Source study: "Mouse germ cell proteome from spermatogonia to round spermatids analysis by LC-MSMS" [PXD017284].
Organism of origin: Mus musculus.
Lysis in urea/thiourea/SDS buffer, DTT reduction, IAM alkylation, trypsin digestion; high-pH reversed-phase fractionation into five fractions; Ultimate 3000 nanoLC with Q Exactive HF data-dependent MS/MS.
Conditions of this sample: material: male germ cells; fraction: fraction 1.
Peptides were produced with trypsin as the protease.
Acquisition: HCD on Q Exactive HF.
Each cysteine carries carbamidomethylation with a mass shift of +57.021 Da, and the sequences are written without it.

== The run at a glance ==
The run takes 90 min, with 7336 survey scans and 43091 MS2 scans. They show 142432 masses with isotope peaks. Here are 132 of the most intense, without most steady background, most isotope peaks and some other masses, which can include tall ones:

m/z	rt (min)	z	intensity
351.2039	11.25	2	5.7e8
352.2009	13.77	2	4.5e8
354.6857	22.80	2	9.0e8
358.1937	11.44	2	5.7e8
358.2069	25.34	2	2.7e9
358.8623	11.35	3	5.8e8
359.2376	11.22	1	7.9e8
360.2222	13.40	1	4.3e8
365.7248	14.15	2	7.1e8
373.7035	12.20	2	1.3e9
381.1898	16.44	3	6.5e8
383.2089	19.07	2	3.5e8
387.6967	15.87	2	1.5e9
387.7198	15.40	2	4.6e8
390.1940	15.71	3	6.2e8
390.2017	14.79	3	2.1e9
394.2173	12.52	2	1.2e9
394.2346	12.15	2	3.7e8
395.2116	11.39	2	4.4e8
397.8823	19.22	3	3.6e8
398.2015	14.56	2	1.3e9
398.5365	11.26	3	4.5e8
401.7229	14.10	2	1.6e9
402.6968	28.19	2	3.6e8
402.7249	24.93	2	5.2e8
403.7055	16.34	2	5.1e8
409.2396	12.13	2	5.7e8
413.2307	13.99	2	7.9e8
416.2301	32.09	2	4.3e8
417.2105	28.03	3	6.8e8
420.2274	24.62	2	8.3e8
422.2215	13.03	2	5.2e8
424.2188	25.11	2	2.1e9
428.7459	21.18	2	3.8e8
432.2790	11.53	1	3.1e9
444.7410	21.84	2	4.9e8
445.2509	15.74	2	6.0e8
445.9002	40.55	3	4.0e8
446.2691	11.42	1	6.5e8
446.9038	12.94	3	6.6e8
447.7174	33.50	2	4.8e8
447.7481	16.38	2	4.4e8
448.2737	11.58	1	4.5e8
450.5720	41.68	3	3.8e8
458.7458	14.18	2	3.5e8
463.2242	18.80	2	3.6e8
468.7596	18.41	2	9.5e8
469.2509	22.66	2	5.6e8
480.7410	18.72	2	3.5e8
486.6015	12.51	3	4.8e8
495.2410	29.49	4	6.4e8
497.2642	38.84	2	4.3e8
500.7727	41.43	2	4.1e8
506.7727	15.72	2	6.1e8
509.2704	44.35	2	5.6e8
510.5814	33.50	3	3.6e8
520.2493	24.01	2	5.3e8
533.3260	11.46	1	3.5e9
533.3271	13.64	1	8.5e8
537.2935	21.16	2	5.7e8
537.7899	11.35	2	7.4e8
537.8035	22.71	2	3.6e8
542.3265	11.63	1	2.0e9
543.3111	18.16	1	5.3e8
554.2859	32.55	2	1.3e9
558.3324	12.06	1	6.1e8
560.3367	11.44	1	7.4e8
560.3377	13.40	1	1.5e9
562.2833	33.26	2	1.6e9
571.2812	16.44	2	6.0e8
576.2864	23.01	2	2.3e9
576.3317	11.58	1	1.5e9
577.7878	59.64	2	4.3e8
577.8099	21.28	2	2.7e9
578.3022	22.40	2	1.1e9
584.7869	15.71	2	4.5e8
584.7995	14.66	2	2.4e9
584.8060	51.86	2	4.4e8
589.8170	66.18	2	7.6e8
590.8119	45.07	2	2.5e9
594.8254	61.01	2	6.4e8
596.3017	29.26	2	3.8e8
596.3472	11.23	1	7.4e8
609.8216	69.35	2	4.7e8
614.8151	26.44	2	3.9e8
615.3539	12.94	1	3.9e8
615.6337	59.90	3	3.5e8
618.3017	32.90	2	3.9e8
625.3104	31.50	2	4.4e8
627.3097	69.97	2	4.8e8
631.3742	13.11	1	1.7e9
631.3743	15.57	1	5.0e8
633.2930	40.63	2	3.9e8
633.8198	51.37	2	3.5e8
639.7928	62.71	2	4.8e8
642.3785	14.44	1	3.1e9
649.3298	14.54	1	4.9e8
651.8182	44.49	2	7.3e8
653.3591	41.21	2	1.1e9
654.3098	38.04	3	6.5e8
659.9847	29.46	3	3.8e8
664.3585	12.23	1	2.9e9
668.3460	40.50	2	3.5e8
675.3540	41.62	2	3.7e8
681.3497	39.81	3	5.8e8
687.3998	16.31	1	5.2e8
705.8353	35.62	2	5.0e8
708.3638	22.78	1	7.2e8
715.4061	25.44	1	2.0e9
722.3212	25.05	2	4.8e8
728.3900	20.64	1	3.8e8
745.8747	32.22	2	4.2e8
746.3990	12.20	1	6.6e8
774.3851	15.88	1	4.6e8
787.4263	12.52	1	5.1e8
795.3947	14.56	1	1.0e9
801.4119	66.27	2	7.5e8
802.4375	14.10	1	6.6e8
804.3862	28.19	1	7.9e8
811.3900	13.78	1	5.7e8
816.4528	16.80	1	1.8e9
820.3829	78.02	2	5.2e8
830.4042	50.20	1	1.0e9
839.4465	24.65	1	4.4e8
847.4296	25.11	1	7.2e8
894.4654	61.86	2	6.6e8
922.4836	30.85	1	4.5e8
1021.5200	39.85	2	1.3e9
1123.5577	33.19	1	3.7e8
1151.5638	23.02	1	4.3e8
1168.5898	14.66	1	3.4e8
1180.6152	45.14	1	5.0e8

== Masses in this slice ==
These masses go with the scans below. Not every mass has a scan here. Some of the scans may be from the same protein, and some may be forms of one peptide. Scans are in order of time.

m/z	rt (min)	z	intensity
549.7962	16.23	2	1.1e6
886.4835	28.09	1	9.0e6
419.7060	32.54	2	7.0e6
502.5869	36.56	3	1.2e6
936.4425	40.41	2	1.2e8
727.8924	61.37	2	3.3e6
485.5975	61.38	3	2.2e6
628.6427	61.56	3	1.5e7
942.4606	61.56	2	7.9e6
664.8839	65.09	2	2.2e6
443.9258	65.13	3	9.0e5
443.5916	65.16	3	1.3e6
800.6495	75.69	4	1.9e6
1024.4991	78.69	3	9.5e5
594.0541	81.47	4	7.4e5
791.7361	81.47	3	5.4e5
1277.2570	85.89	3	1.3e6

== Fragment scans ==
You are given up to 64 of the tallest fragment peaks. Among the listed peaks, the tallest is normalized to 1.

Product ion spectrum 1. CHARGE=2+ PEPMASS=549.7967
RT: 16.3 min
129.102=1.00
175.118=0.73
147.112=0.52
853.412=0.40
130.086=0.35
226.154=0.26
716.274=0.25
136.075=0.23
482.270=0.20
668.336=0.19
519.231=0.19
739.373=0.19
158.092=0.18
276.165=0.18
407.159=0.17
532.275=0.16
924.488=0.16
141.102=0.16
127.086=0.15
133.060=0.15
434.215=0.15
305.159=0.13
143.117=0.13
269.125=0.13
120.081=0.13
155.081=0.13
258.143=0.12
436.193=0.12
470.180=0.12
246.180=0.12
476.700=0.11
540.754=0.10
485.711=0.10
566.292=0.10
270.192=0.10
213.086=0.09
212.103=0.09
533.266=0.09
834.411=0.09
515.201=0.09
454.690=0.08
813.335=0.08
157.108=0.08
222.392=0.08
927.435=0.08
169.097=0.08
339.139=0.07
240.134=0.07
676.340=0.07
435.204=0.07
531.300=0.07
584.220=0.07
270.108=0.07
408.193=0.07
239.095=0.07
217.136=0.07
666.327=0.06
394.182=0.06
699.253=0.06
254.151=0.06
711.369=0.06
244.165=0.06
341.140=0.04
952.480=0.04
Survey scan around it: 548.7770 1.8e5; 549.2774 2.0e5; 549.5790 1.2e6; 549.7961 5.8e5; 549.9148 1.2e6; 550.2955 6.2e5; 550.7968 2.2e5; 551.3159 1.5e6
Peptide: RIPN[+0.9840]GEANVK - 98%
Assigned peaks:
129.102=1.00 [y1-H2O+]
175.118=0.73 [?]
147.112=0.52 [y1+]
853.412=0.40 [b8+]
130.086=0.35 [y1-NH3+]
226.154=0.26 [?]
716.274=0.25 [?]
136.075=0.23 [?]
482.270=0.20 [b4+]
668.336=0.19 [b6+]
519.231=0.19 [?]
739.373=0.19 [b7+]
158.092=0.18 [?]
276.165=0.18 [?]
407.159=0.17 [?]
532.275=0.16 [?]
924.488=0.16 [a9+]
141.102=0.16 [?]
127.086=0.15 [?]
133.060=0.15 [?]
434.215=0.15 [?]
305.159=0.13 [?]
143.117=0.13 [?]
269.125=0.13 [?]
120.081=0.13 [?]
155.081=0.13 [?]
258.143=0.12 [?]
436.193=0.12 [?]
470.180=0.12 [?]
246.180=0.12 [y2+]
476.700=0.11 [?]
540.754=0.10 [?]
485.711=0.10 [?]
566.292=0.10 [?]
270.192=0.10 [b2+]
213.086=0.09 [?]
212.103=0.09 [?]
533.266=0.09 [?]
834.411=0.09 [?]
515.201=0.09 [?]
454.690=0.08 [?]
813.335=0.08 [?]
157.108=0.08 [?]
222.392=0.08 [?]
927.435=0.08 [?]
169.097=0.08 [?]
339.139=0.07 [?]
240.134=0.07 [?]
676.340=0.07 [?]
435.204=0.07 [?]
531.300=0.07 [?]
584.220=0.07 [?]
270.108=0.07 [int. PN[+0.9840]G]
408.193=0.07 [?]
239.095=0.07 [?]
217.136=0.07 [?]
666.327=0.06 [?]
394.182=0.06 [?]
699.253=0.06 [?]
254.151=0.06 [?]
711.369=0.06 [?]
244.165=0.06 [?]
341.140=0.04 [?]
952.480=0.04 [b9+]

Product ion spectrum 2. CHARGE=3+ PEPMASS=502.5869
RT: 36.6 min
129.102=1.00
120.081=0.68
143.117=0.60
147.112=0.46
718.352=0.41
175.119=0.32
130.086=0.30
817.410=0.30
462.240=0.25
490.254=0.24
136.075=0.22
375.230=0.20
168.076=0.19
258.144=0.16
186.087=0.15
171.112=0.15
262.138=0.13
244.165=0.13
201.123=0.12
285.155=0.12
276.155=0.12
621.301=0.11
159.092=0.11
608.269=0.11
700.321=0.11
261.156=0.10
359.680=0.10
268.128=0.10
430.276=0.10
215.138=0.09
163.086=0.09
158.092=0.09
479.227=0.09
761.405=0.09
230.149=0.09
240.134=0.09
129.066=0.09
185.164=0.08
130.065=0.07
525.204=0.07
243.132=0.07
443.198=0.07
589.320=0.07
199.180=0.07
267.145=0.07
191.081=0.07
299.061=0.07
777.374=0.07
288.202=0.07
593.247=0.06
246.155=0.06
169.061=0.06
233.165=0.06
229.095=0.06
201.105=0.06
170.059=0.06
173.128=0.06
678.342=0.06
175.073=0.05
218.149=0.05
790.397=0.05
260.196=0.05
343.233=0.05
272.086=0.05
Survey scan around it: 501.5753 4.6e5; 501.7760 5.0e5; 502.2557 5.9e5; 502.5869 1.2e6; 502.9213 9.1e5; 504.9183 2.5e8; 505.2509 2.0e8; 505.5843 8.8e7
Peptide: GLSSDTKPMVN[+0.9840]LDK - 99%
Assigned peaks:
129.102=1.00 [y1-H2O+]
120.081=0.68 [?]
143.117=0.60 [a2+]
147.112=0.46 [y1+]
718.352=0.41 [?]
175.119=0.32 [?]
130.086=0.30 [y1-NH3+]
817.410=0.30 [y7+]
462.240=0.25 [?]
490.254=0.24 [y4+]
136.075=0.22 [?]
375.230=0.20 [?]
168.076=0.19 [?]
258.144=0.16 [b3+]
186.087=0.15 [?]
171.112=0.15 [b2+]
262.138=0.13 [y2+]
244.165=0.13 [?]
201.123=0.12 [?]
285.155=0.12 [?]
276.155=0.12 [?]
621.301=0.11 [?]
159.092=0.11 [?]
608.269=0.11 [?]
700.321=0.11 [?]
261.156=0.10 [?]
359.680=0.10 [?]
268.128=0.10 [?]
430.276=0.10 [?]
215.138=0.09 [?]
163.086=0.09 [?]
158.092=0.09 [?]
479.227=0.09 [?]
761.405=0.09 [?]
230.149=0.09 [a3+]
240.134=0.09 [b3-H2O+]
129.066=0.09 [?]
185.164=0.08 [?]
130.065=0.07 [?]
525.204=0.07 [?]
243.132=0.07 [?]
443.198=0.07 [int. PMVN[+0.9840]]
589.320=0.07 [y5+]
199.180=0.07 [?]
267.145=0.07 [?]
191.081=0.07 [?]
299.061=0.07 [?]
777.374=0.07 [?]
288.202=0.07 [?]
593.247=0.06 [?]
246.155=0.06 [?]
169.061=0.06 [?]
233.165=0.06 [?]
229.095=0.06 [?]
201.105=0.06 [?]
170.059=0.06 [?]
173.128=0.06 [?]
678.342=0.06 [?]
175.073=0.05 [?]
218.149=0.05 [?]
790.397=0.05 [?]
260.196=0.05 [?]
343.233=0.05 [?]
272.086=0.05 [?]

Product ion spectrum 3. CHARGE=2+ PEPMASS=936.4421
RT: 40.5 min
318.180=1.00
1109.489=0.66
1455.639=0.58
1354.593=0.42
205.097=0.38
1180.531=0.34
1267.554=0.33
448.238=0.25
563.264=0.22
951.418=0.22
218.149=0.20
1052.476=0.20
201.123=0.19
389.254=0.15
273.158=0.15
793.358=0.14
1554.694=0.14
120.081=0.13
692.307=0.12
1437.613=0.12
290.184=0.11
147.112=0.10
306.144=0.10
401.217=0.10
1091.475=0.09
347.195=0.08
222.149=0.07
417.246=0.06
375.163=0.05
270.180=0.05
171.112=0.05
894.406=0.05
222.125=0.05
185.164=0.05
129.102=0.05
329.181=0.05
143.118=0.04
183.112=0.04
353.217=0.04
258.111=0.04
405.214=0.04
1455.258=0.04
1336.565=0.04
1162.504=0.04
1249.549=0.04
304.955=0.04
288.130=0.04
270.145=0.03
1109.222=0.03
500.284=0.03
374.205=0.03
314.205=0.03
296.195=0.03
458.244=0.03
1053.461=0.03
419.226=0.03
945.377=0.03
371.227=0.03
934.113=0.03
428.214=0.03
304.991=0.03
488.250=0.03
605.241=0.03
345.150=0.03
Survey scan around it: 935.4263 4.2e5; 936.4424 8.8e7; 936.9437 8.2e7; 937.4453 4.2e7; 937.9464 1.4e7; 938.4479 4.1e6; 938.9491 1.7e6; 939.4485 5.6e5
Peptide: FGIVTSSAGTGTTEDTEAK - 99%
Assigned peaks:
318.180=1.00 [b3+]
1109.489=0.66 [y11+]
1455.639=0.58 [y15+]
1354.593=0.42 [y14+]
205.097=0.38 [b2+]
1180.531=0.34 [y12+]
1267.554=0.33 [y13+]
448.238=0.25 [y4+]
563.264=0.22 [y5+]
951.418=0.22 [y9+]
218.149=0.20 [y2+]
1052.476=0.20 [y10+]
201.123=0.19 [y2-NH3+]
389.254=0.15 [a4+]
273.158=0.15 [?]
793.358=0.14 [y7+]
1554.694=0.14 [y16+]
120.081=0.13 [imm(F)]
692.307=0.12 [y6+]
1437.613=0.12 [y15-H2O+]
290.184=0.11 [a3+]
147.112=0.10 [y1+]
306.144=0.10 [?]
401.217=0.10 [?]
1091.475=0.09 [y11-H2O+]
347.195=0.08 [y3+]
222.149=0.07 [?]
417.246=0.06 [b4+]
375.163=0.05 [?]
270.180=0.05 [int. GIV]
171.112=0.05 [int. GI]
894.406=0.05 [y8+]
222.125=0.05 [?]
185.164=0.05 [?]
129.102=0.05 [y1-H2O+]
329.181=0.05 [y3-H2O+]
143.118=0.04 [int. GI-CO]
183.112=0.04 [?]
353.217=0.04 [?]
258.111=0.04 [?]
405.214=0.04 [?]
1455.258=0.04 [?]
1336.565=0.04 [y14-H2O+]
1162.504=0.04 [y12-H2O+]
1249.549=0.04 [y13-H2O+]
304.955=0.04 [?]
288.130=0.04 [?]
270.145=0.03 [?]
1109.222=0.03 [?]
500.284=0.03 [b5-H2O+]
374.205=0.03 [?]
314.205=0.03 [int. IVT]
296.195=0.03 [int. IVT-H2O]
458.244=0.03 [?]
1053.461=0.03 [?]
419.226=0.03 [?]
945.377=0.03 [?]
371.227=0.03 [int. GIVT]
934.113=0.03 [?]
428.214=0.03 [?]
304.991=0.03 [?]
488.250=0.03 [?]
605.241=0.03 [?]
345.150=0.03 [?]

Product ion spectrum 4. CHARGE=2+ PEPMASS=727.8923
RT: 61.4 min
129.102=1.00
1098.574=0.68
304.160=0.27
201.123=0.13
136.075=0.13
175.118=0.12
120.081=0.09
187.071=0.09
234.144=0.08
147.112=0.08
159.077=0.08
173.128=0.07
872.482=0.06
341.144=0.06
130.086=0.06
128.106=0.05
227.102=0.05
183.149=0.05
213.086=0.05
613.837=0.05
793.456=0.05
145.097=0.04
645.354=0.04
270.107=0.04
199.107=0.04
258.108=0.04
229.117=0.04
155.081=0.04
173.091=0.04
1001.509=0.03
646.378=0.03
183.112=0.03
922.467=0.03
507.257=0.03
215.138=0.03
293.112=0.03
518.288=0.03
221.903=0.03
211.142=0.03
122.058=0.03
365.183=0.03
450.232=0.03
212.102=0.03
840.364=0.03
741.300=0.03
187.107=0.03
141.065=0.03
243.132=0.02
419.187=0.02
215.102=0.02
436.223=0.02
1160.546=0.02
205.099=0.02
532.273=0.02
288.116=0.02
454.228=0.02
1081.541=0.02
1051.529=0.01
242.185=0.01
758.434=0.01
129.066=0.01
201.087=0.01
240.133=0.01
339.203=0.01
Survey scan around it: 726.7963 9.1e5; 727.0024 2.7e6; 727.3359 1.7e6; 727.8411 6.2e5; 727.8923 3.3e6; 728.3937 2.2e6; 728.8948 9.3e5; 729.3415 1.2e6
Peptide: DIKPENLLLDER - 95%
Assigned peaks:
129.102=1.00 [?]
1098.574=0.68 [y9+]
304.160=0.27 [y2+]
201.123=0.13 [a2+]
136.075=0.13 [?]
175.118=0.12 [y1+]
120.081=0.09 [?]
187.071=0.09 [?]
234.144=0.08 [?]
147.112=0.08 [?]
159.077=0.08 [?]
173.128=0.07 [?]
872.482=0.06 [y7+]
341.144=0.06 [int. PEN]
130.086=0.06 [?]
128.106=0.05 [?]
227.102=0.05 [?]
183.149=0.05 [?]
213.086=0.05 [?]
613.837=0.05 [y10++]
793.456=0.05 [?]
145.097=0.04 [?]
645.354=0.04 [y5+]
270.107=0.04 [?]
199.107=0.04 [?]
258.108=0.04 [?]
229.117=0.04 [b2+]
155.081=0.04 [?]
173.091=0.04 [?]
1001.509=0.03 [?]
646.378=0.03 [?]
183.112=0.03 [?]
922.467=0.03 [?]
507.257=0.03 [?]
215.138=0.03 [?]
293.112=0.03 [?]
518.288=0.03 [?]
221.903=0.03 [?]
211.142=0.03 [?]
122.058=0.03 [?]
365.183=0.03 [?]
450.232=0.03 [?]
212.102=0.03 [?]
840.364=0.03 [?]
741.300=0.03 [?]
187.107=0.03 [?]
141.065=0.03 [?]
243.132=0.02 [?]
419.187=0.02 [y3+]
215.102=0.02 [?]
436.223=0.02 [?]
1160.546=0.02 [?]
205.099=0.02 [?]
532.273=0.02 [y4+]
288.116=0.02 [?]
454.228=0.02 [int. PENL]
1081.541=0.02 [y9-NH3+]
1051.529=0.01 [?]
242.185=0.01 [?]
758.434=0.01 [y6+]
129.066=0.01 [?]
201.087=0.01 [?]
240.133=0.01 [?]
339.203=0.01 [b3-H2O+]

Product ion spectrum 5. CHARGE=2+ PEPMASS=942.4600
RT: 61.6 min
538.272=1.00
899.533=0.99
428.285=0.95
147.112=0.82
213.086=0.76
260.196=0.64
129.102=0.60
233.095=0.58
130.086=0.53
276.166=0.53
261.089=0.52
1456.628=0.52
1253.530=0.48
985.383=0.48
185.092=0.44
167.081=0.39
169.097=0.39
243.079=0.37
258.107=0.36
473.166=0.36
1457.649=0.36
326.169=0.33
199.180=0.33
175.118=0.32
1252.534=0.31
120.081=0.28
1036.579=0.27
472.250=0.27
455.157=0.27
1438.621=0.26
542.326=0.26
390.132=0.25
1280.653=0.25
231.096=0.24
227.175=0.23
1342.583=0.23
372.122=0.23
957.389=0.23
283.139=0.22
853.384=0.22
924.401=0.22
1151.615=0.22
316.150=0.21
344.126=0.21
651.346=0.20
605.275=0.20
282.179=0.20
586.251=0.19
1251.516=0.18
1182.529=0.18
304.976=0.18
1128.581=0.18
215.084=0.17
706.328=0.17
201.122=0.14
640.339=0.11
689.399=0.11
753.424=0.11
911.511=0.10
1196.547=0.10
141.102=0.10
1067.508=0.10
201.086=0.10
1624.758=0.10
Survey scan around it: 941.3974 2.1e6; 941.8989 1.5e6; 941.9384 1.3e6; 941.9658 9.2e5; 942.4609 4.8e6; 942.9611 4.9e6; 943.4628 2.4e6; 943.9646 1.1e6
Peptide: EMETLEDHPIFNPAIK - 99%
Assigned peaks:
538.272=1.00 [?]
899.533=0.99 [y8+]
428.285=0.95 [y4+]
147.112=0.82 [y1+]
213.086=0.76 [int. ET-H2O]
260.196=0.64 [y2+]
129.102=0.60 [y1-H2O+]
233.095=0.58 [a2+]
130.086=0.53 [y1-NH3+]
276.166=0.53 [?]
261.089=0.52 [b2+]
1456.628=0.52 [b12+]
1253.530=0.48 [?]
985.383=0.48 [b8+]
185.092=0.44 [?]
167.081=0.39 [?]
169.097=0.39 [int. PA]
243.079=0.37 [b2-H2O+]
258.107=0.36 [?]
473.166=0.36 [b4-H2O+]
1457.649=0.36 [?]
326.169=0.33 [?]
199.180=0.33 [?]
175.118=0.32 [?]
1252.534=0.31 [?]
120.081=0.28 [imm(F)]
1036.579=0.27 [y9+]
472.250=0.27 [int. PIFN]
455.157=0.27 [?]
1438.621=0.26 [b12-H2O+]
542.326=0.26 [y5+]
390.132=0.25 [b3+]
1280.653=0.25 [y11+]
231.096=0.24 [int. ET]
227.175=0.23 [?]
1342.583=0.23 [b11+]
372.122=0.23 [b3-H2O+]
957.389=0.23 [a8+]
283.139=0.22 [int. NPA]
853.384=0.22 [?]
924.401=0.22 [?]
1151.615=0.22 [y10+]
316.150=0.21 [?]
344.126=0.21 [?]
651.346=0.20 [?]
605.275=0.20 [?]
282.179=0.20 [int. PAI]
586.251=0.19 [b5-H2O+]
1251.516=0.18 [?]
1182.529=0.18 [?]
304.976=0.18 [?]
1128.581=0.18 [?]
215.084=0.17 [?]
706.328=0.17 [?]
201.122=0.14 [?]
640.339=0.11 [int. PIFNPA]
689.399=0.11 [y6+]
753.424=0.11 [?]
911.511=0.10 [?]
1196.547=0.10 [?]
141.102=0.10 [int. PA-CO]
1067.508=0.10 [?]
201.086=0.10 [?]
1624.758=0.10 [?]

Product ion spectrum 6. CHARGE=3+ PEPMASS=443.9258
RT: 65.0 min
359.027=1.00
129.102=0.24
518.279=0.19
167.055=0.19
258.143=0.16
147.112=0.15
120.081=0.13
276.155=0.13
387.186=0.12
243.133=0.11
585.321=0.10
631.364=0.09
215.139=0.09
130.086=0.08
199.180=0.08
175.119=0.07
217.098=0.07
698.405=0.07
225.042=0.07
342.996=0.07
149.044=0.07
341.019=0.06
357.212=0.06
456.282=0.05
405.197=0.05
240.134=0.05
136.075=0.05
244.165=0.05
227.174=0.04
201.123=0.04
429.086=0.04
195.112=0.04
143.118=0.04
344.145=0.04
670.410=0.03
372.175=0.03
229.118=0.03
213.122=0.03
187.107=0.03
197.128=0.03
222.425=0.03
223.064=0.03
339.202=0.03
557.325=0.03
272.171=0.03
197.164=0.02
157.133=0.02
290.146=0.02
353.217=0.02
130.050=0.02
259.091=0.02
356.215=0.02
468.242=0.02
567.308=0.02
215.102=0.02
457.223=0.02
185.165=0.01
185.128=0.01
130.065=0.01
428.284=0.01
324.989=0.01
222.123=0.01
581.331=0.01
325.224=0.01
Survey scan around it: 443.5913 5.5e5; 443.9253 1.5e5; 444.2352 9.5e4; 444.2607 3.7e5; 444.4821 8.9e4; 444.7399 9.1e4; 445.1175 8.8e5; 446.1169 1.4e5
Peptide: KLDVEIILEEK isolated at M+1 - 99%
Assigned peaks:
359.027=1.00 [?]
129.102=0.24 [y1-H2O+]
518.279=0.19 [y4+]
167.055=0.19 [?]
258.143=0.16 [y2-H2O+]
147.112=0.15 [y1+]
120.081=0.13 [?]
276.155=0.13 [y2+]
387.186=0.12 [y3-H2O+]
243.133=0.11 [?]
585.321=0.10 [b5+]
631.364=0.09 [y5+]
215.139=0.09 [?]
130.086=0.08 [y1-NH3+]
199.180=0.08 [?]
175.119=0.07 [?]
217.098=0.07 [?]
698.405=0.07 [b6+]
225.042=0.07 [?]
342.996=0.07 [?]
149.044=0.07 [?]
341.019=0.06 [?]
357.212=0.06 [b3+]
456.282=0.05 [b4+]
405.197=0.05 [y3+]
240.134=0.05 [?]
136.075=0.05 [?]
244.165=0.05 [?]
227.174=0.04 [?]
201.123=0.04 [?]
429.086=0.04 [?]
195.112=0.04 [?]
143.118=0.04 [?]
344.145=0.04 [int. DVE]
670.410=0.03 [a6+]
372.175=0.03 [int. LEE]
229.118=0.03 [?]
213.122=0.03 [?]
187.107=0.03 [?]
197.128=0.03 [?]
222.425=0.03 [?]
223.064=0.03 [?]
339.202=0.03 [b3-H2O+]
557.325=0.03 [a5+]
272.171=0.03 [?]
197.164=0.02 [?]
157.133=0.02 [?]
290.146=0.02 [?]
353.217=0.02 [?]
130.050=0.02 [?]
259.091=0.02 [?]
356.215=0.02 [int. EII]
468.242=0.02 [?]
567.308=0.02 [b5-H2O+]
215.102=0.02 [?]
457.223=0.02 [?]
185.165=0.01 [?]
185.128=0.01 [?]
130.065=0.01 [?]
428.284=0.01 [a4+]
324.989=0.01 [?]
222.123=0.01 [?]
581.331=0.01 [?]
325.224=0.01 [?]

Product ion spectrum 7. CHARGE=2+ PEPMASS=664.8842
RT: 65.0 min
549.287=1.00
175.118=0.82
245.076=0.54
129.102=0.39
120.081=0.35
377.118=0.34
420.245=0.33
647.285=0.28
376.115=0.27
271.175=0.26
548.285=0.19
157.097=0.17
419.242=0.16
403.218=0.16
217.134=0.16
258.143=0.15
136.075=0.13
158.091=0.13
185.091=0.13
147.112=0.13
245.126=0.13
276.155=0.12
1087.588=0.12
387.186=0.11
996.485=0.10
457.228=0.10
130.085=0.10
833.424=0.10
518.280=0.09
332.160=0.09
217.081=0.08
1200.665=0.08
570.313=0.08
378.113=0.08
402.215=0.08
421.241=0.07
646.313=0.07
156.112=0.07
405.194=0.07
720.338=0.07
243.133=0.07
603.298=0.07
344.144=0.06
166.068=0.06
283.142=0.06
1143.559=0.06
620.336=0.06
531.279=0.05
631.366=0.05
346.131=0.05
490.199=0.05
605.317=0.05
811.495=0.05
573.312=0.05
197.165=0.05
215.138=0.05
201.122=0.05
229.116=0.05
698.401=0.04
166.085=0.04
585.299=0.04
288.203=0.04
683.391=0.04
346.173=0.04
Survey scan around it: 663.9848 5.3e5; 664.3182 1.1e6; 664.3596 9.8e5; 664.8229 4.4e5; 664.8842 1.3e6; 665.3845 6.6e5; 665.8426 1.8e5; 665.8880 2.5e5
Peptide: KLDVEIILEEK - 90%
Assigned peaks:
549.287=1.00 [?]
175.118=0.82 [?]
245.076=0.54 [?]
129.102=0.39 [y1-H2O+]
120.081=0.35 [?]
377.118=0.34 [?]
420.245=0.33 [?]
647.285=0.28 [?]
376.115=0.27 [?]
271.175=0.26 [?]
548.285=0.19 [?]
157.097=0.17 [?]
419.242=0.16 [?]
403.218=0.16 [?]
217.134=0.16 [?]
258.143=0.15 [y2-H2O+]
136.075=0.13 [?]
158.091=0.13 [?]
185.091=0.13 [?]
147.112=0.13 [y1+]
245.126=0.13 [?]
276.155=0.12 [y2+]
1087.588=0.12 [y9+]
387.186=0.11 [y3-H2O+]
996.485=0.10 [?]
457.228=0.10 [?]
130.085=0.10 [y1-NH3+]
833.424=0.10 [?]
518.280=0.09 [y4+]
332.160=0.09 [?]
217.081=0.08 [?]
1200.665=0.08 [y10+]
570.313=0.08 [?]
378.113=0.08 [?]
402.215=0.08 [?]
421.241=0.07 [?]
646.313=0.07 [?]
156.112=0.07 [?]
405.194=0.07 [y3+]
720.338=0.07 [?]
243.133=0.07 [?]
603.298=0.07 [?]
344.144=0.06 [?]
166.068=0.06 [?]
283.142=0.06 [?]
1143.559=0.06 [?]
620.336=0.06 [?]
531.279=0.05 [?]
631.366=0.05 [y5+]
346.131=0.05 [?]
490.199=0.05 [?]
605.317=0.05 [?]
811.495=0.05 [b7+]
573.312=0.05 [?]
197.165=0.05 [?]
215.138=0.05 [?]
201.122=0.05 [?]
229.116=0.05 [?]
698.401=0.04 [b6+]
166.085=0.04 [?]
585.299=0.04 [?]
288.203=0.04 [?]
683.391=0.04 [?]
346.173=0.04 [?]

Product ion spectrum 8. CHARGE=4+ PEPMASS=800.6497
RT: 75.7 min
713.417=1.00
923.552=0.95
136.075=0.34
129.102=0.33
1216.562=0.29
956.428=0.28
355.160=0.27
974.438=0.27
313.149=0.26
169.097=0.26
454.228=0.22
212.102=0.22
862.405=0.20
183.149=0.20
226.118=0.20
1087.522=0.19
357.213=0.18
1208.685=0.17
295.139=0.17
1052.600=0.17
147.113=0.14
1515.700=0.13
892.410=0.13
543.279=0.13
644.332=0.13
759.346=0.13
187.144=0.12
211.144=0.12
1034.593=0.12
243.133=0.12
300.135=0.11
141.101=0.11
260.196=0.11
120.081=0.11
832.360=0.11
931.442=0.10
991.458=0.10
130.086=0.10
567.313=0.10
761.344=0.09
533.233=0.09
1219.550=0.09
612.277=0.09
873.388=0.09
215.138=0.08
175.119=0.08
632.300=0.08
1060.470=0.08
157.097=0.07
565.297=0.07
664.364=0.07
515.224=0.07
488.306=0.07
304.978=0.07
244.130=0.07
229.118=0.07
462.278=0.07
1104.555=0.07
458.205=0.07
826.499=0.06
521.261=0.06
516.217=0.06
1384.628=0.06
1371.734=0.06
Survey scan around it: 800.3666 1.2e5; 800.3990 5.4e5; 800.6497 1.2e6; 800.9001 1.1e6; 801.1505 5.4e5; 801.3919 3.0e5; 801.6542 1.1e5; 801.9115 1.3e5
Peptide: KDEGLTN[+0.9840]GGTLEPAMPNTYGVEPLPQEVLK isolated at M+1 - 90%
Assigned peaks:
713.417=1.00 [y6+]
923.552=0.95 [y8+]
136.075=0.34 [imm(Y)]
129.102=0.33 [y1-H2O+]
1216.562=0.29 [b12+]
956.428=0.28 [b10-H2O+]
355.160=0.27 [b3-H2O+]
974.438=0.27 [b10+]
313.149=0.26 [int. PNT]
169.097=0.26 [int. PA]
454.228=0.22 [int. PQEV]
212.102=0.22 [int. PN]
862.405=0.20 [?]
183.149=0.20 [int. PL-CO]
226.118=0.20 [b2-H2O+]
1087.522=0.19 [b11+]
357.213=0.18 [y6++]
1208.685=0.17 [y11+]
295.139=0.17 [int. PNT-H2O]
1052.600=0.17 [y9+]
147.113=0.14 [y1+]
1515.700=0.13 [b15+]
892.410=0.13 [?]
543.279=0.13 [b5+]
644.332=0.13 [b6+]
759.346=0.13 [b7+]
187.144=0.12 [int. LT-CO]
211.144=0.12 [int. PL]
1034.593=0.12 [y9-H2O+]
243.133=0.12 [int. LE]
300.135=0.11 [int. PAM]
141.101=0.11 [int. PA-CO]
260.196=0.11 [y2+]
120.081=0.11 [?]
832.360=0.11 [?]
931.442=0.10 [?]
991.458=0.10 [?]
130.086=0.10 [y1-NH3+]
567.313=0.10 [int. PQEVL]
761.344=0.09 [?]
533.233=0.09 [int. PNTYG]
1219.550=0.09 [?]
612.277=0.09 [int. PAMPNT]
873.388=0.09 [b9+]
215.138=0.08 [int. LT]
175.119=0.08 [?]
632.300=0.08 [int. PNTYGV]
1060.470=0.08 [?]
157.097=0.07 [int. GV]
565.297=0.07 [int. PLPQE]
664.364=0.07 [int. PLPQEV]
515.224=0.07 [?]
488.306=0.07 [y4+]
304.978=0.07 [?]
244.130=0.07 [b2+]
229.118=0.07 [int. VE]
462.278=0.07 [y8++]
1104.555=0.07 [y20-NH3++]
458.205=0.07 [?]
826.499=0.06 [y7+]
521.261=0.06 [?]
516.217=0.06 [?]
1384.628=0.06 [?]
1371.734=0.06 [y12+]

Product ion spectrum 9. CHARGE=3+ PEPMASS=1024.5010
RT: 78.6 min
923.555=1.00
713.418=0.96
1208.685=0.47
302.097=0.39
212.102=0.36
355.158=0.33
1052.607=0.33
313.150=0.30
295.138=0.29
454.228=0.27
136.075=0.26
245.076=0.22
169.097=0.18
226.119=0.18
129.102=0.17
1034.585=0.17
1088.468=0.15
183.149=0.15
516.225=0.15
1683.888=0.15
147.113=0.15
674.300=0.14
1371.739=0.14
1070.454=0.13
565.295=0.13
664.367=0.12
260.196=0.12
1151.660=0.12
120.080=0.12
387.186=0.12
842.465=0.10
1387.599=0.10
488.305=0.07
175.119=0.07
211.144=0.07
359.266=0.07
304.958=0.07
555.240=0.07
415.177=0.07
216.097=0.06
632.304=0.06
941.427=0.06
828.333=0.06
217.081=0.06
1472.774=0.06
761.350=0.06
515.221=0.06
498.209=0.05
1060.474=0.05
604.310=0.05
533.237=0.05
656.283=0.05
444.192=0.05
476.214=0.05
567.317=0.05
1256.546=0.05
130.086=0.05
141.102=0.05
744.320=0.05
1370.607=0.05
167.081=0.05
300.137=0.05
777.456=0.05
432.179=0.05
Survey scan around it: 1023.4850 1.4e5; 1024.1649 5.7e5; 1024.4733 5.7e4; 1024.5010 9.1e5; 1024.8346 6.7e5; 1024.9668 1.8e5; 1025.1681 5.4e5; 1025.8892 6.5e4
Peptide: DEGLTN[+0.9840]GGTLEPAMPNTYGVEPLPQEVLK isolated at M+1 - 90%
Assigned peaks:
923.555=1.00 [y8+]
713.418=0.96 [y6+]
1208.685=0.47 [y11+]
302.097=0.39 [b3+]
212.102=0.36 [int. PN]
355.158=0.33 [int. PQE]
1052.607=0.33 [y9+]
313.150=0.30 [int. PNT]
295.138=0.29 [int. PNT-H2O]
454.228=0.27 [int. PQEV]
136.075=0.26 [imm(Y)]
245.076=0.22 [b2+]
169.097=0.18 [int. PA]
226.119=0.18 [int. PQ]
129.102=0.17 [y1-H2O+]
1034.585=0.17 [y9-H2O+]
1088.468=0.15 [b11+]
183.149=0.15 [int. PL-CO]
516.225=0.15 [b5+]
1683.888=0.15 [y15+]
147.113=0.15 [y1+]
674.300=0.14 [?]
1371.739=0.14 [y12+]
1070.454=0.13 [b11-H2O+]
565.295=0.13 [int. PLPQE]
664.367=0.12 [int. PLPQEV]
260.196=0.12 [y2+]
1151.660=0.12 [y10+]
120.080=0.12 [?]
387.186=0.12 [a4+]
842.465=0.10 [?]
1387.599=0.10 [b14+]
488.305=0.07 [y4+]
175.119=0.07 [?]
211.144=0.07 [int. PL]
359.266=0.07 [y3+]
304.958=0.07 [?]
555.240=0.07 [?]
415.177=0.07 [b4+]
216.097=0.06 [int. NT]
632.304=0.06 [int. PNTYGV]
941.427=0.06 [b10-H2O+]
828.333=0.06 [b9-H2O+]
217.081=0.06 [a2+]
1472.774=0.06 [y13+]
761.350=0.06 [?]
515.221=0.06 [?]
498.209=0.05 [?]
1060.474=0.05 [a11+]
604.310=0.05 [?]
533.237=0.05 [int. PNTYG]
656.283=0.05 [?]
444.192=0.05 [int. MPNT]
476.214=0.05 [int. PNTY]
567.317=0.05 [?]
1256.546=0.05 [b13+]
130.086=0.05 [y1-NH3+]
141.102=0.05 [int. PA-CO]
744.320=0.05 [?]
1370.607=0.05 [?]
167.081=0.05 [?]
300.137=0.05 [int. PAM]
777.456=0.05 [?]
432.179=0.05 [?]

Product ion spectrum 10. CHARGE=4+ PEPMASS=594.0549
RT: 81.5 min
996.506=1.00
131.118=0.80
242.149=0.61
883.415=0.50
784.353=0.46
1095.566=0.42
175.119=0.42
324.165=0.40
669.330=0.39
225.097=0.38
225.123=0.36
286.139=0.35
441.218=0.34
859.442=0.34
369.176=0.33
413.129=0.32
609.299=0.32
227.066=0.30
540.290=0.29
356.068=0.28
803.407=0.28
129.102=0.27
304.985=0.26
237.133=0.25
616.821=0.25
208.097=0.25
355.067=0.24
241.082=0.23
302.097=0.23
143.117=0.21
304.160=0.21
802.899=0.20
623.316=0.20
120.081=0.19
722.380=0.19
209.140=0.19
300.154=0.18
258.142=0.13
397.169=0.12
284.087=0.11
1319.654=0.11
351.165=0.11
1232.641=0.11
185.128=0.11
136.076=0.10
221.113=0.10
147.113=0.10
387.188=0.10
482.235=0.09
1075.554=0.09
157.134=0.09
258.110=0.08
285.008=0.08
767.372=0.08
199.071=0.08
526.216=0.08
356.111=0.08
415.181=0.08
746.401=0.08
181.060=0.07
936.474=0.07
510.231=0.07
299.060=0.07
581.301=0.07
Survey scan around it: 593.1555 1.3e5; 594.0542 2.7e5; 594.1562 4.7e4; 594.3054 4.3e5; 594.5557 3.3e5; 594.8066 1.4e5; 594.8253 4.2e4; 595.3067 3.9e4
Peptide: LQEDGLLADVSHVIVDEVHER - 99%
Assigned peaks:
996.506=1.00 [y8+]
131.118=0.80 [?]
242.149=0.61 [b2+]
883.415=0.50 [y7+]
784.353=0.46 [y6+]
1095.566=0.42 [y9+]
175.119=0.42 [y1+]
324.165=0.40 [int. VSH]
669.330=0.39 [y5+]
225.097=0.38 [int. SH]
225.123=0.36 [b2-NH3+]
286.139=0.35 [int. DGL]
441.218=0.34 [y3+]
859.442=0.34 [y15++]
369.176=0.33 [?]
413.129=0.32 [?]
609.299=0.32 [?]
227.066=0.30 [?]
540.290=0.29 [y4+]
356.068=0.28 [?]
803.407=0.28 [y14++ M+1]
129.102=0.27 [?]
304.985=0.26 [?]
237.133=0.25 [int. HV]
616.821=0.25 [y10++]
208.097=0.25 [?]
355.067=0.24 [?]
241.082=0.23 [?]
302.097=0.23 [int. EDG]
143.117=0.21 [?]
304.160=0.21 [y2+]
802.899=0.20 [y14++]
623.316=0.20 [?]
120.081=0.19 [?]
722.380=0.19 [?]
209.140=0.19 [int. HV-CO]
300.154=0.18 [int. LAD]
258.142=0.13 [?]
397.169=0.12 [?]
284.087=0.11 [int. EDG-H2O]
1319.654=0.11 [y11+]
351.165=0.11 [?]
1232.641=0.11 [y10+]
185.128=0.11 [int. LA]
136.076=0.10 [?]
221.113=0.10 [y3++]
147.113=0.10 [?]
387.188=0.10 [?]
482.235=0.09 [?]
1075.554=0.09 [?]
157.134=0.09 [int. LA-CO]
258.110=0.08 [?]
285.008=0.08 [?]
767.372=0.08 [y13++]
199.071=0.08 [?]
526.216=0.08 [b5-NH3+]
356.111=0.08 [?]
415.181=0.08 [int. EDGL]
746.401=0.08 [?]
181.060=0.07 [?]
936.474=0.07 [?]
510.231=0.07 [?]
299.060=0.07 [?]
581.301=0.07 [?]

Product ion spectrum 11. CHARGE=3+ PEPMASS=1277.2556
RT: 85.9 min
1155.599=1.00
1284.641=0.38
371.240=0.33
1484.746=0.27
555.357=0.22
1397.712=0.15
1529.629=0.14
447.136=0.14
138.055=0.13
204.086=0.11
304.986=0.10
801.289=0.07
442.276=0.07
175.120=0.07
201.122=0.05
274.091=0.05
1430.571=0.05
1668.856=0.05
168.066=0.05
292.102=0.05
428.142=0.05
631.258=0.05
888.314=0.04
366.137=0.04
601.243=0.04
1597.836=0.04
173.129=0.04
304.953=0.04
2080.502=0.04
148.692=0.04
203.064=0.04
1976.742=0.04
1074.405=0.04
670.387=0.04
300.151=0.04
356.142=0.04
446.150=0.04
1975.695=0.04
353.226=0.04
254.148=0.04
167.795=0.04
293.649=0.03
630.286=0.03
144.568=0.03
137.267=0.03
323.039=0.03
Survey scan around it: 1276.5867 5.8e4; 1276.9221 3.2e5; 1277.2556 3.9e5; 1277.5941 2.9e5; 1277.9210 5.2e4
Peptide: GGSEDPEESWENLVSDEDLAALSLEPTSAEDLAPVR isolated at M+2 - 90%
Assigned peaks:
1155.599=1.00 [y11+]
1284.641=0.38 [y12+]
371.240=0.33 [y3+]
1484.746=0.27 [y14+]
555.357=0.22 [y5+]
1397.712=0.15 [y13+]
1529.629=0.14 [b14+]
447.136=0.14 [int. SDED]
138.055=0.13 [?]
204.086=0.11 [?]
304.986=0.10 [?]
801.289=0.07 [b8+]
442.276=0.07 [y4+]
175.120=0.07 [y1+]
201.122=0.05 [int. LS]
274.091=0.05 [?]
1430.571=0.05 [b13+]
1668.856=0.05 [y16+]
168.066=0.05 [?]
292.102=0.05 [?]
428.142=0.05 [b5-H2O+]
631.258=0.05 [?]
888.314=0.04 [b9+]
366.137=0.04 [?]
601.243=0.04 [int. PTSAED]
1597.836=0.04 [y15+]
173.129=0.04 [int. LS-CO]
304.953=0.04 [?]
2080.502=0.04 [?]
148.692=0.04 [?]
203.064=0.04 [int. SD]
1976.742=0.04 [?]
1074.405=0.04 [b10+]
670.387=0.04 [y6+]
300.151=0.04 [?]
356.142=0.04 [int. PEE]
446.150=0.04 [b5+]
1975.695=0.04 [?]
353.226=0.04 [y3-H2O+]
254.148=0.04 [?]
167.795=0.04 [?]
293.649=0.03 [?]
630.286=0.03 [?]
144.568=0.03 [?]
137.267=0.03 [?]
323.039=0.03 [?]

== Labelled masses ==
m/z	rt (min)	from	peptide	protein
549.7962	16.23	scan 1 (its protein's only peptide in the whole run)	RIPN[+0.9840]GEANVK	Stk11 (rests on one peptide)
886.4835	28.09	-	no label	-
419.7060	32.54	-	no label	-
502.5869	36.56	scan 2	GLSSDTKPMVN[+0.9840]LDK	Sarnp
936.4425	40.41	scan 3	FGIVTSSAGTGTTEDTEAK	Sarnp
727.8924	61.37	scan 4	DIKPENLLLDER	Chek1 (or a close relative)
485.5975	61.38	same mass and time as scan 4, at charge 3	DIKPENLLLDER	Chek1 (or a close relative)
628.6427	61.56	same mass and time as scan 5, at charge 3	EMETLEDHPIFNPAIK	Dhx29
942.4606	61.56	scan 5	EMETLEDHPIFNPAIK	Dhx29
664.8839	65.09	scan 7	KLDVEIILEEK	Rnmt
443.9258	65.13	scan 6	KLDVEIILEEK isolated at M+1	Rnmt
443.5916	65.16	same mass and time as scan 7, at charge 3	KLDVEIILEEK	Rnmt
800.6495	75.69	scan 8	KDEGLTN[+0.9840]GGTLEPAMPNTYGVEPLPQEVLK isolated at M+1	Mcm2
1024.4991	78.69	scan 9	DEGLTN[+0.9840]GGTLEPAMPNTYGVEPLPQEVLK isolated at M+1	Mcm2
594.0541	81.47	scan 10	LQEDGLLADVSHVIVDEVHER	Dhx29
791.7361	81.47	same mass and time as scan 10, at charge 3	LQEDGLLADVSHVIVDEVHER	Dhx29
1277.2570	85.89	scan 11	GGSEDPEESWENLVSDEDLAALSLEPTSAEDLAPVR isolated at M+2	Dhx29

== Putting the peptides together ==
- Scans 2 and 3: 2 peptides of SAP domain-containing ribonucleoprotein (Sarnp, Q9D1J3). These scans cover residues 136-149 and 181-199 of its 210 residues.
- Scans 5, 10 and 11: 3 peptides of ATP-dependent RNA helicase DHX29 (Dhx29, Q6PGC1). These scans cover residues 301-316, 514-549 and 686-706 of its 1365 residues.
- Scans 8 and 9: 2 peptides of DNA replication licensing factor MCM2 (Mcm2, P97310). These scans cover residues 692-721 of its 904 residues.